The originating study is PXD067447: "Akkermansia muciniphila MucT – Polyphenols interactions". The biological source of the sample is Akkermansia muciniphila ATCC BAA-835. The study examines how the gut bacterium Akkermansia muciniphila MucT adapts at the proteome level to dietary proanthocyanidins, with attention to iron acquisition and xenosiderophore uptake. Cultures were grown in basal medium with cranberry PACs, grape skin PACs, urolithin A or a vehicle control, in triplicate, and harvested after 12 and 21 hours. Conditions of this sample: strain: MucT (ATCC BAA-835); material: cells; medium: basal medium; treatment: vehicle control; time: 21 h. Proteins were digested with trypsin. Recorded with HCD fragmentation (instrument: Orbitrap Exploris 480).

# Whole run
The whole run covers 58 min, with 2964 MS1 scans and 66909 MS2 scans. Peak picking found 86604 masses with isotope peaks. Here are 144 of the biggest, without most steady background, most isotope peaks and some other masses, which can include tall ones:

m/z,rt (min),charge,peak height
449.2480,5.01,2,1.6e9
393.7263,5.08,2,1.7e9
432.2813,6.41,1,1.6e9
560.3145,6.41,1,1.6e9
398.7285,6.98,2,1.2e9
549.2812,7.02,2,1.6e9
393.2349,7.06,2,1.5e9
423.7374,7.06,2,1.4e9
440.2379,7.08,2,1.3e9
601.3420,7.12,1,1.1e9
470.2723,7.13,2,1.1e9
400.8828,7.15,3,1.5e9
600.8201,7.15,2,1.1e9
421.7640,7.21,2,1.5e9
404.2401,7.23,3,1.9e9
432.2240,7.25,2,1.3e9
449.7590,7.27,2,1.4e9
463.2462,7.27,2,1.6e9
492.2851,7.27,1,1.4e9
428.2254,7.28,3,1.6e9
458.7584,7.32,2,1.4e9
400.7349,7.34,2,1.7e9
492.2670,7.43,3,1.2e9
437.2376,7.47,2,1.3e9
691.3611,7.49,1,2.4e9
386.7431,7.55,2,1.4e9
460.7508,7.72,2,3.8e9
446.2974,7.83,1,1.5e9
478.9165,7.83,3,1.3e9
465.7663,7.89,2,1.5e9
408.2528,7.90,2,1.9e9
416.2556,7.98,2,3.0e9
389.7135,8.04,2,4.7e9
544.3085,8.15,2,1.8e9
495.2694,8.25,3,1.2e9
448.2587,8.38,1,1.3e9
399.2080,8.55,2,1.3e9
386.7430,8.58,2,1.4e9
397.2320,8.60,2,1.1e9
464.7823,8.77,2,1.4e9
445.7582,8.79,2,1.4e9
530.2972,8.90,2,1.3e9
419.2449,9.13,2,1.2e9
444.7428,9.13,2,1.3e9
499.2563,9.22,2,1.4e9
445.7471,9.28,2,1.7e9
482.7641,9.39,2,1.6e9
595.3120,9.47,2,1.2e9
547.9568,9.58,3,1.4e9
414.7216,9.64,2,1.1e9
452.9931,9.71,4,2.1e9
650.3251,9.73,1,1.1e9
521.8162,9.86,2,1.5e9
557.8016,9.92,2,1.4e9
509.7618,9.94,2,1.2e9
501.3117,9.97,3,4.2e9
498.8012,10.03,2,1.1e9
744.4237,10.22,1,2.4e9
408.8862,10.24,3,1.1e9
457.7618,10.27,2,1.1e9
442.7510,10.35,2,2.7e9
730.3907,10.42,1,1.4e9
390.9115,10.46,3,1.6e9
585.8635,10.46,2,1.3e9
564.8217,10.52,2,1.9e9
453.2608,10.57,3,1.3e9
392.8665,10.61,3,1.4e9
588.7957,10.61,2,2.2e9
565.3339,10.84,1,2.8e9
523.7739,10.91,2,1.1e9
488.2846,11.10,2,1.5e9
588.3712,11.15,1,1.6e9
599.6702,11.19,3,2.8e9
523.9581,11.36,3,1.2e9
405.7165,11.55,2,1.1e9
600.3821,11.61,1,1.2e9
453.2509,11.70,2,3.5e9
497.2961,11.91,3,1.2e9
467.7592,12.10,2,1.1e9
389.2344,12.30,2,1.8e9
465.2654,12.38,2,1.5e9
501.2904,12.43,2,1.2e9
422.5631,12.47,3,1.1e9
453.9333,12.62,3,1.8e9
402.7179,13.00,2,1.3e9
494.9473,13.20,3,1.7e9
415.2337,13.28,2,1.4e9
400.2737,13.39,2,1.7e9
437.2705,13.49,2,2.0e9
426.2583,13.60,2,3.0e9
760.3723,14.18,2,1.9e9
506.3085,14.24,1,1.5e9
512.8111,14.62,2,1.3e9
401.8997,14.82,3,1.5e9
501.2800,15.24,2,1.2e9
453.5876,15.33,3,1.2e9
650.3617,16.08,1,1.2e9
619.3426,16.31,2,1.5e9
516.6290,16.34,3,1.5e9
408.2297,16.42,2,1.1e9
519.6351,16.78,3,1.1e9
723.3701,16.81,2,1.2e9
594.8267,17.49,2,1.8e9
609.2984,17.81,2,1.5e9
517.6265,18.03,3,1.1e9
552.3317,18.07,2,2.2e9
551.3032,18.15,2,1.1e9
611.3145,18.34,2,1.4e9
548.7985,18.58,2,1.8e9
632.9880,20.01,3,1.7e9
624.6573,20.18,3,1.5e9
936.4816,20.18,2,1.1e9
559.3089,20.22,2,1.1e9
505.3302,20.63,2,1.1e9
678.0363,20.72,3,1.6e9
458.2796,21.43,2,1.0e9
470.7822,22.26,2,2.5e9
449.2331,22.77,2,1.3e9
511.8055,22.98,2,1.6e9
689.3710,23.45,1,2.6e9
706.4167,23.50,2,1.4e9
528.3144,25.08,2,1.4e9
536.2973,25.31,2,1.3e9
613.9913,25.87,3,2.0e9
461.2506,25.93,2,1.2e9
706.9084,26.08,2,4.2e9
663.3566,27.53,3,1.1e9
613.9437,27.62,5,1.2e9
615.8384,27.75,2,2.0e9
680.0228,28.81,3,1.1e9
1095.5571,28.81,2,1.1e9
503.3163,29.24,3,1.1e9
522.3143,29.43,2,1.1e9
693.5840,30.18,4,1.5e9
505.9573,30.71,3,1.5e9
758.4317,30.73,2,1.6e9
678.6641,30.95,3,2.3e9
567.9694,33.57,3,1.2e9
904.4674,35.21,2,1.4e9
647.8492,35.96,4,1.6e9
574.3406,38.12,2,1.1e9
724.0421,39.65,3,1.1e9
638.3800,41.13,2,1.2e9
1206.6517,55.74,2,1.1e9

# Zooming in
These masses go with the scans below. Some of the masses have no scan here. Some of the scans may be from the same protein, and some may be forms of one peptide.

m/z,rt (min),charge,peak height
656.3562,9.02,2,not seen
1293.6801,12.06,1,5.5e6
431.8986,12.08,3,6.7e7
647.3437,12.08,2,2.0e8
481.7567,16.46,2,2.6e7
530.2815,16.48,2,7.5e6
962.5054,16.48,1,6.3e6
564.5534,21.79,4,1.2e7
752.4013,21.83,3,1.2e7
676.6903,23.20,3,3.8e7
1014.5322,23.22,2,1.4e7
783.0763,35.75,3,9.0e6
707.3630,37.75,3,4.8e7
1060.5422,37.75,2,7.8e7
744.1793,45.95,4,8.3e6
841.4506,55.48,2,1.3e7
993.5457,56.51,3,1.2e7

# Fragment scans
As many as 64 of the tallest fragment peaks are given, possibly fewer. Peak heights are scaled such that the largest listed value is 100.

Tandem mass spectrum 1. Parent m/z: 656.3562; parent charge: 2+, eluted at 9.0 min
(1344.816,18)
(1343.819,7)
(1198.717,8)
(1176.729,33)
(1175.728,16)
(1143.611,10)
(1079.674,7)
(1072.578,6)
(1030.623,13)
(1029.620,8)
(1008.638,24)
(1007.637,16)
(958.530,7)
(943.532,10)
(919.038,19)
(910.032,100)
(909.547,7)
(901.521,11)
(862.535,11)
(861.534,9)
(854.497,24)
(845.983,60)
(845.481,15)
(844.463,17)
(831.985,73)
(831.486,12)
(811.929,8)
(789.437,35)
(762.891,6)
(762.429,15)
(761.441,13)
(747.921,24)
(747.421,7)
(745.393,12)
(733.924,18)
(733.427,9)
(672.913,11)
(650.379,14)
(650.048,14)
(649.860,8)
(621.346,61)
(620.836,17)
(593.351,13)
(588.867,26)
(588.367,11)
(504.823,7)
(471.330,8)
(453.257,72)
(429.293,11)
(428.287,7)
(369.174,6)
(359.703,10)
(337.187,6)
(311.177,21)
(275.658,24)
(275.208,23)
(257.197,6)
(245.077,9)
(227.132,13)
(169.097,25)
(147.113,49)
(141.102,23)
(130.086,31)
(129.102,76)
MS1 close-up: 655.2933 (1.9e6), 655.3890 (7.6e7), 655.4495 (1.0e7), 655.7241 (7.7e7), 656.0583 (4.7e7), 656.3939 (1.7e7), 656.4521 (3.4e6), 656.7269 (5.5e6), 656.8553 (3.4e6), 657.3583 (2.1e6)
Proposed peptide: APAEVVNQEKAR
Chance of being right: 0.90
From: Valine--tRNA ligase (valS, B2UMS7)
What each peak is:
* 745.393 = y6
* 844.463 = y7
* 943.532 = y8
* 1072.578 = y9
* 1143.611 = y10
* 620.836 = y11 2+
* 169.097 = b2
* 369.174 = b4
* 141.102 = a2
Probable co-eluting peptide: RAPQPAPAPAPSRPVPVKK [z=3] - y1 147.113, y2 275.208, b4 453.257, y4 471.330, b6 621.346, b8 789.437, y9 1007.637, y11 1175.728, y13 1343.819

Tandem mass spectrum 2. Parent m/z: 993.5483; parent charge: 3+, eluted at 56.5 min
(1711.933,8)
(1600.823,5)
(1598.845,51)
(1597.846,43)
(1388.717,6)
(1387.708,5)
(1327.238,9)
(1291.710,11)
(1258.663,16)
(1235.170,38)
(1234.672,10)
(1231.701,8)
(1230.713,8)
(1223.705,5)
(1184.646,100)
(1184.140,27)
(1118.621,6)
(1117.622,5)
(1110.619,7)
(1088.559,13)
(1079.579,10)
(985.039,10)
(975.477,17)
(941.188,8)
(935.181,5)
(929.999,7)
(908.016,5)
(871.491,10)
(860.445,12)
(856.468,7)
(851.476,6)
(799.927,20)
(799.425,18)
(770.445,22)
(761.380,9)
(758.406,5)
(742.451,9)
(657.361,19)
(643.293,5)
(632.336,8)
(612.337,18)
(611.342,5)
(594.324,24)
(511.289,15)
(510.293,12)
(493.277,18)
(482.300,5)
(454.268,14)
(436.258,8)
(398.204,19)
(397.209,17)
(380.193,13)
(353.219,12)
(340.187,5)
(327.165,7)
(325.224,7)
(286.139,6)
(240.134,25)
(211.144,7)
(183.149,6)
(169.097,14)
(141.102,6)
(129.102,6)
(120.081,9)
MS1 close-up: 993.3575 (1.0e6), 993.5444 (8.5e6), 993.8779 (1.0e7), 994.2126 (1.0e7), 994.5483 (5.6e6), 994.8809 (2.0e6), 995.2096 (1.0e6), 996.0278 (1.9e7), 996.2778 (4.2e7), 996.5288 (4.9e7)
Proposed peptide: GTPAALTPLGELFLPLEGLIDVEAEKER
Chance of being right: 0.90
From: Valine--tRNA ligase (valS, B2UMS7)
What each peak is:
* 632.336 = y5
* 761.380 = y6
* 860.445 = y7
* 975.477 = y8
* 1088.559 = y9
* 1258.663 = y11
* 1387.708 = y12
* 1597.846 = y14
* 799.425 = y14 2+
* 1184.140 = y21 2+
* 1234.672 = y22 2+
* 327.165 = b4
* 398.204 = b5
* 511.289 = b6
* 612.337 = b7
* 380.193 = b5-H2O
* 493.277 = b6-H2O
* 594.324 = b7-H2O
* 240.134 = internal PAA
* 340.187 = internal PLE
* 353.219 = internal PAAL
* 397.209 = internal PLGE
* 454.268 = internal PAALT
* 510.293 = internal PLGEL
* 657.361 = internal PLGELF
* 120.081 = F immonium
* 799.927 = y14 2+ 13C
* 1388.717 = y12 13C
* 1598.845 = y14 13C

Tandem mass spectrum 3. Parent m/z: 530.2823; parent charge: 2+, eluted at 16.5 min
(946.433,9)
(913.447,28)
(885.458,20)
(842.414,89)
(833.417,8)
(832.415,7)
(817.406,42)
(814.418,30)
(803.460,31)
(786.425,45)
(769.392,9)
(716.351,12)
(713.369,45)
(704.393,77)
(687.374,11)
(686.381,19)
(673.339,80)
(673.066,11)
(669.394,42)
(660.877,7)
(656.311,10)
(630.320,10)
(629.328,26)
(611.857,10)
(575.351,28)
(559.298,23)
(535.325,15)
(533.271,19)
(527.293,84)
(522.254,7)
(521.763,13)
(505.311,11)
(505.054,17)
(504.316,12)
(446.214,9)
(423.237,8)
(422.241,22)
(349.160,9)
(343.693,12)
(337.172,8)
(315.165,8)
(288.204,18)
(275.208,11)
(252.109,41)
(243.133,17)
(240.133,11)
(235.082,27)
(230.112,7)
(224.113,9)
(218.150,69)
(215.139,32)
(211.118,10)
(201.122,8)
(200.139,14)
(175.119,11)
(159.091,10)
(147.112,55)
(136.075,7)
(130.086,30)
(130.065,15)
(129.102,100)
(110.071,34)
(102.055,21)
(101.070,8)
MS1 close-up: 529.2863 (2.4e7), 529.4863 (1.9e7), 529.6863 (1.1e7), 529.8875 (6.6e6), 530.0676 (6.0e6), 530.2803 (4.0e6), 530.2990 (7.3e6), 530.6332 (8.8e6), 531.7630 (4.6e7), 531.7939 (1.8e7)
Proposed peptide: ARLADWEAK
Chance of being right: 0.99
From: Valine--tRNA ligase (valS, B2UMS7)
What each peak is:
* 147.112 = y1
* 218.150 = y2
* 533.271 = y4
* 832.415 = y7
* 527.293 = b5
* 713.369 = b6
* 842.414 = b7
* 913.447 = b8
* 129.102 = y1-H2O
* 130.086 = y1-NH3
* 200.139 = y2-H2O
* 201.122 = y2-NH3
* 211.118 = b2-NH3
* 814.418 = a7
* 885.458 = a8
* 521.763 = parent-NH3 2+
* 102.055 = E immonium
* 159.091 = W immonium
* 833.417 = y7 13C
Probable co-eluting peptide: NHPPLNLVEATQKK [z=3] - b2 252.109, y2 275.208, b3 349.160, b4 446.214, y4 504.316, b5 559.298, y5 575.351, b6 673.339, y6 704.393, b7 786.425, y7 803.460

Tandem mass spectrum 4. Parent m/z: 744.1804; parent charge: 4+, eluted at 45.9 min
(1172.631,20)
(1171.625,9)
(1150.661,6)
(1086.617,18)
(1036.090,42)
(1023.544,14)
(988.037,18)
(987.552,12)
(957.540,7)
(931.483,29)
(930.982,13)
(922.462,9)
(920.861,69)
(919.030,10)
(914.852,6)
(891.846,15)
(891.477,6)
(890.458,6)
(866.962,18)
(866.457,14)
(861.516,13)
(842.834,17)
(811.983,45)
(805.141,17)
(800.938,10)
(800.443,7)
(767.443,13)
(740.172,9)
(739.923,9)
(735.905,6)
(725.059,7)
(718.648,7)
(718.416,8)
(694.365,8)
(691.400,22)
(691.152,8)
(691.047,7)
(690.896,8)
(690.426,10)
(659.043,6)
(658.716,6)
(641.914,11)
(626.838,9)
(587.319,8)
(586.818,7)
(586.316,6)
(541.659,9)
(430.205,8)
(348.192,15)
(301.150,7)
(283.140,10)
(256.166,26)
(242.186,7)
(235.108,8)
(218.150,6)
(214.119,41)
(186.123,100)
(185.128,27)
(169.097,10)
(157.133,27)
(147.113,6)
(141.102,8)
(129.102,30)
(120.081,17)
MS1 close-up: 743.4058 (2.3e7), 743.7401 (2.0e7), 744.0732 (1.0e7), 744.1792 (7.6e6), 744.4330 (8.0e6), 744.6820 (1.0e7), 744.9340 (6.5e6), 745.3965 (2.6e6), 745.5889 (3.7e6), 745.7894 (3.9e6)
Proposed peptide: NVSFILKTPHDVPQDILSRLAILANAK
Chance of being right: 0.99
From: Valine--tRNA ligase (valS, B2UMS7)
What each peak is:
* 147.113 = y1
* 218.150 = y2
* 641.914 = y12 2+
* 811.983 = y15 2+
* 541.659 = y15 3+
* 861.516 = y16 2+
* 919.030 = y17 2+
* 987.552 = y18 2+
* 658.716 = y18 3+
* 1036.090 = y19 2+
* 1086.617 = y20 2+
* 1150.661 = y21 2+
* 767.443 = y21 3+
* 805.141 = y22 3+
* 842.834 = y23 3+
* 891.846 = y24 3+
* 920.861 = y25 3+
* 690.896 = y25 4+
* 214.119 = b2
* 301.150 = b3
* 626.838 = b11 2+
* 129.102 = y1-H2O
* 690.426 = y13-H2O 2+
* 283.140 = b3-H2O
* 430.205 = b4-H2O
* 186.123 = a2
* 739.923 = parent-NH3 4+
* 157.133 = internal LA-CO
* 185.128 = internal LA
* 235.108 = internal SF
* 242.186 = internal LK
* 348.192 = internal SFI
* 120.081 = F immonium
* 691.152 = y25 4+ 13C
* 691.400 = y25 4+ 13C2
* 740.172 = parent-NH3 4+ 13C

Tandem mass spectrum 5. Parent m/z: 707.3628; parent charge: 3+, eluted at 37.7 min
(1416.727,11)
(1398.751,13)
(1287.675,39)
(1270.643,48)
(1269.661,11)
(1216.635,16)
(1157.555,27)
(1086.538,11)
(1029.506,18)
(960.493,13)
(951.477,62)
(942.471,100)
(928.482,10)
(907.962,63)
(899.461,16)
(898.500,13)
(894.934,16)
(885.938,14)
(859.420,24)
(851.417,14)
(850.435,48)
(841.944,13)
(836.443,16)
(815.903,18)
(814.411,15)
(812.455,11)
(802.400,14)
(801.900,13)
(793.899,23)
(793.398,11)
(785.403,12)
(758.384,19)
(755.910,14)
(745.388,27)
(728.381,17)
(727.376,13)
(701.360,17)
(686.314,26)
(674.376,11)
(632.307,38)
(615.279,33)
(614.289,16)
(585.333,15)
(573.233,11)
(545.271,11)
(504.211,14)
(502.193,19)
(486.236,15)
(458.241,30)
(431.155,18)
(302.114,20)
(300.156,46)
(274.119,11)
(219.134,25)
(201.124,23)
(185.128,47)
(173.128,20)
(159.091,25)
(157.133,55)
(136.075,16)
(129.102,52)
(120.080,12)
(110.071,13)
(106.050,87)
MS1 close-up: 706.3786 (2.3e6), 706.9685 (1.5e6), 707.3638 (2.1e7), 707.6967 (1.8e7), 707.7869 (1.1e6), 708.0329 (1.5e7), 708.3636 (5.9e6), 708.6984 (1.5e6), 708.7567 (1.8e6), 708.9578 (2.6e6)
Proposed peptide: LADWEAKQSQLKGMLDSLS
Chance of being right: 0.99
From: Valine--tRNA ligase (valS, B2UMS7)
What each peak is:
* 106.050 = y1
* 219.134 = y2
* 850.435 = y8
* 185.128 = b2
* 300.156 = b3
* 486.236 = b4
* 615.279 = b5
* 686.314 = b6
* 814.411 = b7
* 942.471 = b8
* 1029.506 = b9
* 1157.555 = b10
* 1270.643 = b11
* 1398.751 = b12
* 728.381 = b13 2+
* 793.899 = b14 2+
* 907.962 = b16 2+
* 951.477 = b17 2+
* 201.124 = y2-H2O
* 157.133 = a2
* 458.241 = a4
* 701.360 = parent-H2O 3+
* 274.119 = internal DW-CO
* 302.114 = internal DW
* 431.155 = internal DWE
* 502.193 = internal ADWE
* 159.091 = W immonium

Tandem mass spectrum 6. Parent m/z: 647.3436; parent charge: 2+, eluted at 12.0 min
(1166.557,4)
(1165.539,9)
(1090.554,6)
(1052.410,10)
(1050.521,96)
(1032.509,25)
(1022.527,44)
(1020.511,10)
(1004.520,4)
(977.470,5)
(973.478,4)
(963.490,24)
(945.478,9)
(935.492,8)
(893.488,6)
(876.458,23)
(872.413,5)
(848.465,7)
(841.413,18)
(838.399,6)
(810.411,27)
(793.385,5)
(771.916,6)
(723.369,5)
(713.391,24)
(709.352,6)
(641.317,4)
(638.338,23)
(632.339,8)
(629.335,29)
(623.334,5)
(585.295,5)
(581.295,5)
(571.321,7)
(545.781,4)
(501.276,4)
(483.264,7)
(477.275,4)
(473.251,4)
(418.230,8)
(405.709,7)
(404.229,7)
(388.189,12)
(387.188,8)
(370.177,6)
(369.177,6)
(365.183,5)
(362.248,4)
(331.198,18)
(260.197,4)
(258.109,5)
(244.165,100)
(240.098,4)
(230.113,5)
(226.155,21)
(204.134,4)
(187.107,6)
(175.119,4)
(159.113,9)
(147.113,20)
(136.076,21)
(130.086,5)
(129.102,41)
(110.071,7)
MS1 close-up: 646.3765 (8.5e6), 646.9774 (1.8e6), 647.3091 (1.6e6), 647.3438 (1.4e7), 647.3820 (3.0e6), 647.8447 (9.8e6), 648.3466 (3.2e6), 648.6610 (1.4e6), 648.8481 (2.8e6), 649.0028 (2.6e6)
Proposed peptide: SVIRDAAYSSPK
Chance of being right: 0.99
From: Valine--tRNA ligase (valS, B2UMS7)
What each peak is:
* 147.113 = y1
* 244.165 = y2
* 331.198 = y3
* 418.230 = y4
* 581.295 = y5
* 723.369 = y7
* 838.399 = y8
* 187.107 = b2
* 571.321 = b5
* 713.391 = b7
* 876.458 = b8
* 963.490 = b9
* 1050.521 = b10
* 129.102 = y1-H2O
* 130.086 = y1-NH3
* 226.155 = y2-H2O
* 977.470 = y9-NH3
* 1090.554 = y10-NH3
* 545.781 = y10-NH3 2+
* 945.478 = b9-H2O
* 1032.509 = b10-H2O
* 159.113 = a2
* 848.465 = a8
* 935.492 = a9
* 1022.527 = a10
* 638.338 = parent-H2O 2+
* 258.109 = internal DAA
* 136.076 = Y immonium

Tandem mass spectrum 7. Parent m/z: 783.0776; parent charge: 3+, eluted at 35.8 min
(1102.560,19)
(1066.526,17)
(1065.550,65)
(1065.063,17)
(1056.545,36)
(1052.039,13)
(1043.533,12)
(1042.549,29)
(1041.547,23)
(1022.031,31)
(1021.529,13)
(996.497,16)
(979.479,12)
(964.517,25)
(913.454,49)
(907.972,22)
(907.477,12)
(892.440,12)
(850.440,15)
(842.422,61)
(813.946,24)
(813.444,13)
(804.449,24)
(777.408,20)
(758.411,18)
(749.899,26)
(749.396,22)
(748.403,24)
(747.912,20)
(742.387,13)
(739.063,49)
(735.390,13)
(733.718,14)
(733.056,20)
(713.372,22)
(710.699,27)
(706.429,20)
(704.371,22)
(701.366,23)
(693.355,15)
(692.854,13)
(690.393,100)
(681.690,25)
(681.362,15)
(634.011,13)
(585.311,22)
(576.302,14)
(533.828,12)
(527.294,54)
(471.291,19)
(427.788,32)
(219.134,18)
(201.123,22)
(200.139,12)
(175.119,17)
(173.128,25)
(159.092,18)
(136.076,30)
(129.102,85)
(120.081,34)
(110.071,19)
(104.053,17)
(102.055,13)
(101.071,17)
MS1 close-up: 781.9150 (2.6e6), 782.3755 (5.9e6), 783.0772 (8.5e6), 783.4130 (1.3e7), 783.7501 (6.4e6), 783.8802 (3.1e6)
Compared with scan 5, the neutral mass is about 227.14 Da heavier. Recurring here: that scan's y2 and y8. Shifted by that mass: scan 5's b3 to 527.294 (b5 here), b4 to 713.372 (b6 here), b5 to 842.422 (b7 here), b6 to 913.454 (b8 here), b7 to 1041.547 (b9 here).
Proposed peptide: ARLADWEAKQSQLKGMLDSLS
Chance of being right: 0.99
From: Valine--tRNA ligase (valS, B2UMS7)
What each peak is:
* 219.134 = y2
* 850.440 = y8
* 527.294 = b5
* 713.372 = b6
* 842.422 = b7
* 913.454 = b8
* 1041.547 = b9
* 585.311 = b10 2+
* 692.854 = b12 2+
* 749.396 = b13 2+
* 813.444 = b14 2+
* 907.477 = b16 2+
* 1021.529 = b18 2+
* 1065.063 = b19 2+
* 201.123 = y2-H2O
* 1052.039 = y19-NH3 2+
* 576.302 = b10-H2O 2+
* 804.449 = b14-H2O 2+
* 1056.545 = b19-NH3 2+
* 777.408 = parent-NH3 3+
* 101.071 = Q immonium
* 102.055 = E immonium
* 104.053 = M immonium
* 159.092 = W immonium
* 693.355 = b12 2+ 13C
* 749.899 = b13 2+ 13C
* 813.946 = b14 2+ 13C
* 907.972 = b16 2+ 13C
* 1042.549 = b9 13C

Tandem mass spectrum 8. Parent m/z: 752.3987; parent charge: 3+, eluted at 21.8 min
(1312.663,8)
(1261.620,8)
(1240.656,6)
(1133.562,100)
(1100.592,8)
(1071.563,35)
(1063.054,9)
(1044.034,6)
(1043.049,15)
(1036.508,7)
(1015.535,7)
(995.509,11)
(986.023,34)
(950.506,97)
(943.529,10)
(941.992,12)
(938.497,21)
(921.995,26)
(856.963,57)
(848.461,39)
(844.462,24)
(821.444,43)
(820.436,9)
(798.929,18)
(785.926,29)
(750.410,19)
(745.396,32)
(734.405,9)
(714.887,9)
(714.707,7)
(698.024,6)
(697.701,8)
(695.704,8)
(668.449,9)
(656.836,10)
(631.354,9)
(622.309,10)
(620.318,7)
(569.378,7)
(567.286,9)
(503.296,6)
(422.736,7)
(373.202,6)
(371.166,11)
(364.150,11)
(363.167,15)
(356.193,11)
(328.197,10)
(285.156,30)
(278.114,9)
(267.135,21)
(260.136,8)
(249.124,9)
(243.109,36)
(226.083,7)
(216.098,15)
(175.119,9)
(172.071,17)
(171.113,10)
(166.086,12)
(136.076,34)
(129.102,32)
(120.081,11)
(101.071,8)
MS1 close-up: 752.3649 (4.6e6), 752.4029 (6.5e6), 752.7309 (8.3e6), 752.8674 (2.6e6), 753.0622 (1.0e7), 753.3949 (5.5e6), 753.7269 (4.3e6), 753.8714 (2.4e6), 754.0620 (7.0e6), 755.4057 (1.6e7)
Against scan 1, the neutral mass is about 943.48 Da heavier. Shared peaks include that scan's y6, y7 and y8. Moved by the same mass: scan 1's b4 to 1312.663 (b13 here).
Proposed peptide: LGNAGFVERAPAEVVNQEKAR
Chance of being right: 0.99
From: Valine--tRNA ligase (valS, B2UMS7)
What each peak is:
* 175.119 = y1
* 503.296 = y4
* 631.354 = y5
* 745.396 = y6
* 373.202 = y6 2+
* 844.462 = y7
* 422.736 = y7 2+
* 943.529 = y8
* 1240.656 = y11
* 734.405 = y13 2+
* 798.929 = y14 2+
* 848.461 = y15 2+
* 921.995 = y16 2+
* 950.506 = y17 2+
* 986.023 = y18 2+
* 1043.049 = y19 2+
* 695.704 = y19 3+
* 1071.563 = y20 2+
* 714.707 = y20 3+
* 171.113 = b2
* 285.156 = b3
* 356.193 = b4
* 1015.535 = b10
* 1312.663 = b13
* 656.836 = b13 2+
* 941.992 = y17-NH3 2+
* 328.197 = a4
* 172.071 = internal GN
* 243.109 = internal NQ
* 101.071 = Q immonium
* 120.081 = F immonium

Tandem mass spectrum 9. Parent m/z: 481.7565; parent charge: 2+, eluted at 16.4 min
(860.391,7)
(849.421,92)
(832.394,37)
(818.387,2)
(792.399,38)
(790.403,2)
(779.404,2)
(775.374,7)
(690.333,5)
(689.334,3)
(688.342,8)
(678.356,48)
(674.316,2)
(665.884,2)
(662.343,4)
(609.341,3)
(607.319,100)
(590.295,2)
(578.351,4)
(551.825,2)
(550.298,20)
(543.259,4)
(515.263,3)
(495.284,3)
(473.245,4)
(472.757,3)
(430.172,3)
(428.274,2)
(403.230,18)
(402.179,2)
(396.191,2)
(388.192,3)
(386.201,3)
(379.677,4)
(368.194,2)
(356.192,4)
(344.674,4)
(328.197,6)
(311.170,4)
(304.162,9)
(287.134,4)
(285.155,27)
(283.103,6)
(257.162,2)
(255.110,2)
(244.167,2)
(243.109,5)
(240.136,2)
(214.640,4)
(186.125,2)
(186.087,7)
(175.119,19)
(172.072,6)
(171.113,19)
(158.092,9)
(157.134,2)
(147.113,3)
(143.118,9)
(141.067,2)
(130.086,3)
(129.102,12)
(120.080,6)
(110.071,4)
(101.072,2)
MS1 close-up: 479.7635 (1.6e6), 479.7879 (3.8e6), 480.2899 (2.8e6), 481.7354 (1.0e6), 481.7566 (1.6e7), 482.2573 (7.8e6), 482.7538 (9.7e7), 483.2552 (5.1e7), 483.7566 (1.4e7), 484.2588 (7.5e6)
Compared with scan 8, this peptide measures about 1292.68 Da lighter. Shared peaks include scan 8's b2, b3, b4 and y1.
Proposed peptide: LGNAGFVER
Chance of being right: 0.99
From: Valine--tRNA ligase (valS, B2UMS7)
What each peak is:
* 175.119 = y1
* 304.162 = y2
* 403.230 = y3
* 550.298 = y4
* 607.319 = y5
* 678.356 = y6
* 792.399 = y7
* 849.421 = y8
* 171.113 = b2
* 285.155 = b3
* 356.192 = b4
* 158.092 = y1-NH3
* 287.134 = y2-NH3
* 386.201 = y3-NH3
* 590.295 = y5-NH3
* 775.374 = y7-NH3
* 388.192 = y7-NH3 2+
* 832.394 = y8-NH3
* 396.191 = b5-NH3
* 543.259 = b6-NH3
* 143.118 = a2
* 257.162 = a3
* 328.197 = a4
* 473.245 = parent-NH3 2+
* 172.072 = internal GN
* 186.087 = internal NA
* 243.109 = internal GNA
* 120.080 = F immonium

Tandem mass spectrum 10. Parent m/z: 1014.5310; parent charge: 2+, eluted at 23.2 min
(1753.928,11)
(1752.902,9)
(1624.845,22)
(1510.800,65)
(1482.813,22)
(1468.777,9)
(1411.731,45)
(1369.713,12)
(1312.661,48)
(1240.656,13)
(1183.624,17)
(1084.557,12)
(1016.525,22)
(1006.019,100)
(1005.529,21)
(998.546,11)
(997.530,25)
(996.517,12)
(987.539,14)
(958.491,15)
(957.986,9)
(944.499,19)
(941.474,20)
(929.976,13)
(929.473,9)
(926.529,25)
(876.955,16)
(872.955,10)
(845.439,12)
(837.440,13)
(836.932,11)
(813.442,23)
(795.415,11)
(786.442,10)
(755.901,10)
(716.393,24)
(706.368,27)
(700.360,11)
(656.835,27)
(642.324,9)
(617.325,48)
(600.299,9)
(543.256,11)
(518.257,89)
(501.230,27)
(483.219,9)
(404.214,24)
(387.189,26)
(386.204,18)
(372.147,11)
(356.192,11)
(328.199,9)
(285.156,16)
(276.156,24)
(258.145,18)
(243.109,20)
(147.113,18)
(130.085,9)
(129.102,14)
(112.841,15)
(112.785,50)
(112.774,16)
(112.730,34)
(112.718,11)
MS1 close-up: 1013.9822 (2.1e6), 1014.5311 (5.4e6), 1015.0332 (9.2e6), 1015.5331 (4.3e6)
Compared with scan 8, this peptide measures about 227.13 Da lighter. Shared peaks include scan 8's b3, b4, b13 and b13 2+. Moved by the same mass, divided by the ion's charge: scan 8's y6 to 518.257 (y4 here), y7 to 617.325 (y5 here), y8 to 716.393 (y6 here), y17 2+ to 836.932 (y15 2+ here), y19 2+ to 929.473 (y17 2+ here).
Proposed peptide: LGNAGFVERAPAEVVNQEK
Chance of being right: 0.99
From: Valine--tRNA ligase (valS, B2UMS7)
What each peak is:
* 147.113 = y1
* 276.156 = y2
* 404.214 = y3
* 518.257 = y4
* 617.325 = y5
* 716.393 = y6
* 845.439 = y7
* 1084.557 = y10
* 1240.656 = y11
* 1369.713 = y12
* 1468.777 = y13
* 836.932 = y15 2+
* 929.473 = y17 2+
* 957.986 = y18 2+
* 285.156 = b3
* 356.192 = b4
* 944.499 = b9
* 1183.624 = b12
* 1312.661 = b13
* 656.835 = b13 2+
* 1411.731 = b14
* 706.368 = b14 2+
* 1510.800 = b15
* 755.901 = b15 2+
* 1624.845 = b16
* 1752.902 = b17
* 876.955 = b17 2+
* 941.474 = b18 2+
* 129.102 = y1-H2O
* 130.085 = y1-NH3
* 258.145 = y2-H2O
* 386.204 = y3-H2O
* 387.189 = y3-NH3
* 501.230 = y4-NH3
* 600.299 = y5-NH3
* 543.256 = b6-NH3
* 642.324 = b7-NH3
* 997.530 = b10-H2O
* 328.199 = a4
* 1482.813 = a15
* 1005.529 = parent-H2O 2+
* 1006.019 = parent-NH3 2+
* 243.109 = internal NQ
* 837.440 = y15 2+ 13C
* 929.976 = y17 2+ 13C
* 958.491 = y18 2+ 13C

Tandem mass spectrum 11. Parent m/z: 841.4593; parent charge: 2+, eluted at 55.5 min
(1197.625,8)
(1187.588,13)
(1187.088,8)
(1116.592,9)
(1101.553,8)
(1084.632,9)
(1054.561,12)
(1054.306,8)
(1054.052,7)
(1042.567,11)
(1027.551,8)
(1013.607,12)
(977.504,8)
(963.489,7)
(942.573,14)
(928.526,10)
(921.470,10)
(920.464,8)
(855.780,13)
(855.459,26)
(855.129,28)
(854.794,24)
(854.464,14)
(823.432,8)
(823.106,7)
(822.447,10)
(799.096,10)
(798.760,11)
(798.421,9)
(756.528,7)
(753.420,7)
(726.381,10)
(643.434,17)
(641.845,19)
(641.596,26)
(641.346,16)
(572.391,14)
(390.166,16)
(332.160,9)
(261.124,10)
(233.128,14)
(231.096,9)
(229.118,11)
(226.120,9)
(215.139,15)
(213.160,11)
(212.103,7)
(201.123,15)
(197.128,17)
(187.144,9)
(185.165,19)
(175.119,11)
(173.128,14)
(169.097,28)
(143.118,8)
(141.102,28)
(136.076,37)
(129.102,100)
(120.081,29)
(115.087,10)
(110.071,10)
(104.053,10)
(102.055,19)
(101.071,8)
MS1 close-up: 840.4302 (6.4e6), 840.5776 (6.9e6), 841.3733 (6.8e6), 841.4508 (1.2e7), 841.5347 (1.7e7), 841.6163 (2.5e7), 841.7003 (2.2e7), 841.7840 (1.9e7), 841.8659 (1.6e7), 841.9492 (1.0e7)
Proposed peptide: unidentified

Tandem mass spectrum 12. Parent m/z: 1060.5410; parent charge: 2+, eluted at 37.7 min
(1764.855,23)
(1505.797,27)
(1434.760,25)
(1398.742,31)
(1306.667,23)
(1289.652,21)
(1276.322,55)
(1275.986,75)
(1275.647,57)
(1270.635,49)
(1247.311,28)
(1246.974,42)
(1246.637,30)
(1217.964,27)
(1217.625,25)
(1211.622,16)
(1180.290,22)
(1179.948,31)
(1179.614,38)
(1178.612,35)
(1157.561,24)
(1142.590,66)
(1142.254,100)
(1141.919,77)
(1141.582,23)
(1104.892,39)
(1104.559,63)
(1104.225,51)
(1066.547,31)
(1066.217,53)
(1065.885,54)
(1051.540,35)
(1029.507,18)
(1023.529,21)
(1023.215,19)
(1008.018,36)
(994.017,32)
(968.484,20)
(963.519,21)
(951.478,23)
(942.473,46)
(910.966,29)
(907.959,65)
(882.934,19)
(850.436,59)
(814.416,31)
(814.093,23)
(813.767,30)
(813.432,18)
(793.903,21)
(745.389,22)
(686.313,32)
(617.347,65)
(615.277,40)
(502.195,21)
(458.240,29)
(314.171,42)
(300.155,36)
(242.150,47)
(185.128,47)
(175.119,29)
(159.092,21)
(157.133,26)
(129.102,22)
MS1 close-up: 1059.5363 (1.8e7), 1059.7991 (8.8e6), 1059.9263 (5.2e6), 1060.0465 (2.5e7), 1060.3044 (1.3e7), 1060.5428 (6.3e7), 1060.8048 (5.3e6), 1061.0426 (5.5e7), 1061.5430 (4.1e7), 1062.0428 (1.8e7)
The same neutral mass as scan 5, in a different charge state and at about the same time. The peaks in common include that scan's b9, b10, b11, b12, b14 2+, b16 2+, b17 2+ and y8.
Proposed peptide: LADWEAKQSQLKGMLDSLS
Chance of being right: 0.99
From: Valine--tRNA ligase (valS, B2UMS7)
What each peak is:
* 850.436 = y8
* 963.519 = y9
* 1178.612 = y11
* 1306.667 = y12
* 1434.760 = y13
* 1505.797 = y14
* 910.966 = y16 2+
* 968.484 = y17 2+
* 185.128 = b2
* 300.155 = b3
* 615.277 = b5
* 686.313 = b6
* 814.416 = b7
* 942.473 = b8
* 1029.507 = b9
* 1157.561 = b10
* 1270.635 = b11
* 1398.742 = b12
* 793.903 = b14 2+
* 907.959 = b16 2+
* 951.478 = b17 2+
* 1008.018 = b18 2+
* 1289.652 = y12-NH3
* 157.133 = a2
* 1051.540 = parent-H2O 2+
* 502.195 = internal ADWE
* 159.092 = W immonium
* 1179.614 = y11 13C

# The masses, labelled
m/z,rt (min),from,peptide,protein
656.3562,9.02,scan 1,APAEVVNQEKAR,valS
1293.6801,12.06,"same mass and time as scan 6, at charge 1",SVIRDAAYSSPK,valS
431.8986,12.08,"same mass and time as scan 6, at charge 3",SVIRDAAYSSPK,valS
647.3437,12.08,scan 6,SVIRDAAYSSPK,valS
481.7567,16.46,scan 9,LGNAGFVER,valS
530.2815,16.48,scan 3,ARLADWEAK,valS
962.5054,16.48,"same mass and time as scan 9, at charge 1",LGNAGFVER,valS
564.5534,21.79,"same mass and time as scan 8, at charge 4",LGNAGFVERAPAEVVNQEKAR,valS
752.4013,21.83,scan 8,LGNAGFVERAPAEVVNQEKAR,valS
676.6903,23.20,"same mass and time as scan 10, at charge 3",LGNAGFVERAPAEVVNQEK,valS
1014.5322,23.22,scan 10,LGNAGFVERAPAEVVNQEK,valS
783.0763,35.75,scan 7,ARLADWEAKQSQLKGMLDSLS,valS
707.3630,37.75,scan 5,LADWEAKQSQLKGMLDSLS,valS
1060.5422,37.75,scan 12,LADWEAKQSQLKGMLDSLS,valS
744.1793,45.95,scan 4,NVSFILKTPHDVPQDILSRLAILANAK,valS
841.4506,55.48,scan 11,unknown,-
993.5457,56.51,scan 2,GTPAALTPLGELFLPLEGLIDVEAEKER,valS

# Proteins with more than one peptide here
- Scans 1, 2, 3, 4, 5, 6, 7, 8, 9, 10 and 12: 10 peptides of Valine--tRNA ligase (valS, B2UMS7). These scans cover residues 766-832 and 851-890 of its 890 residues.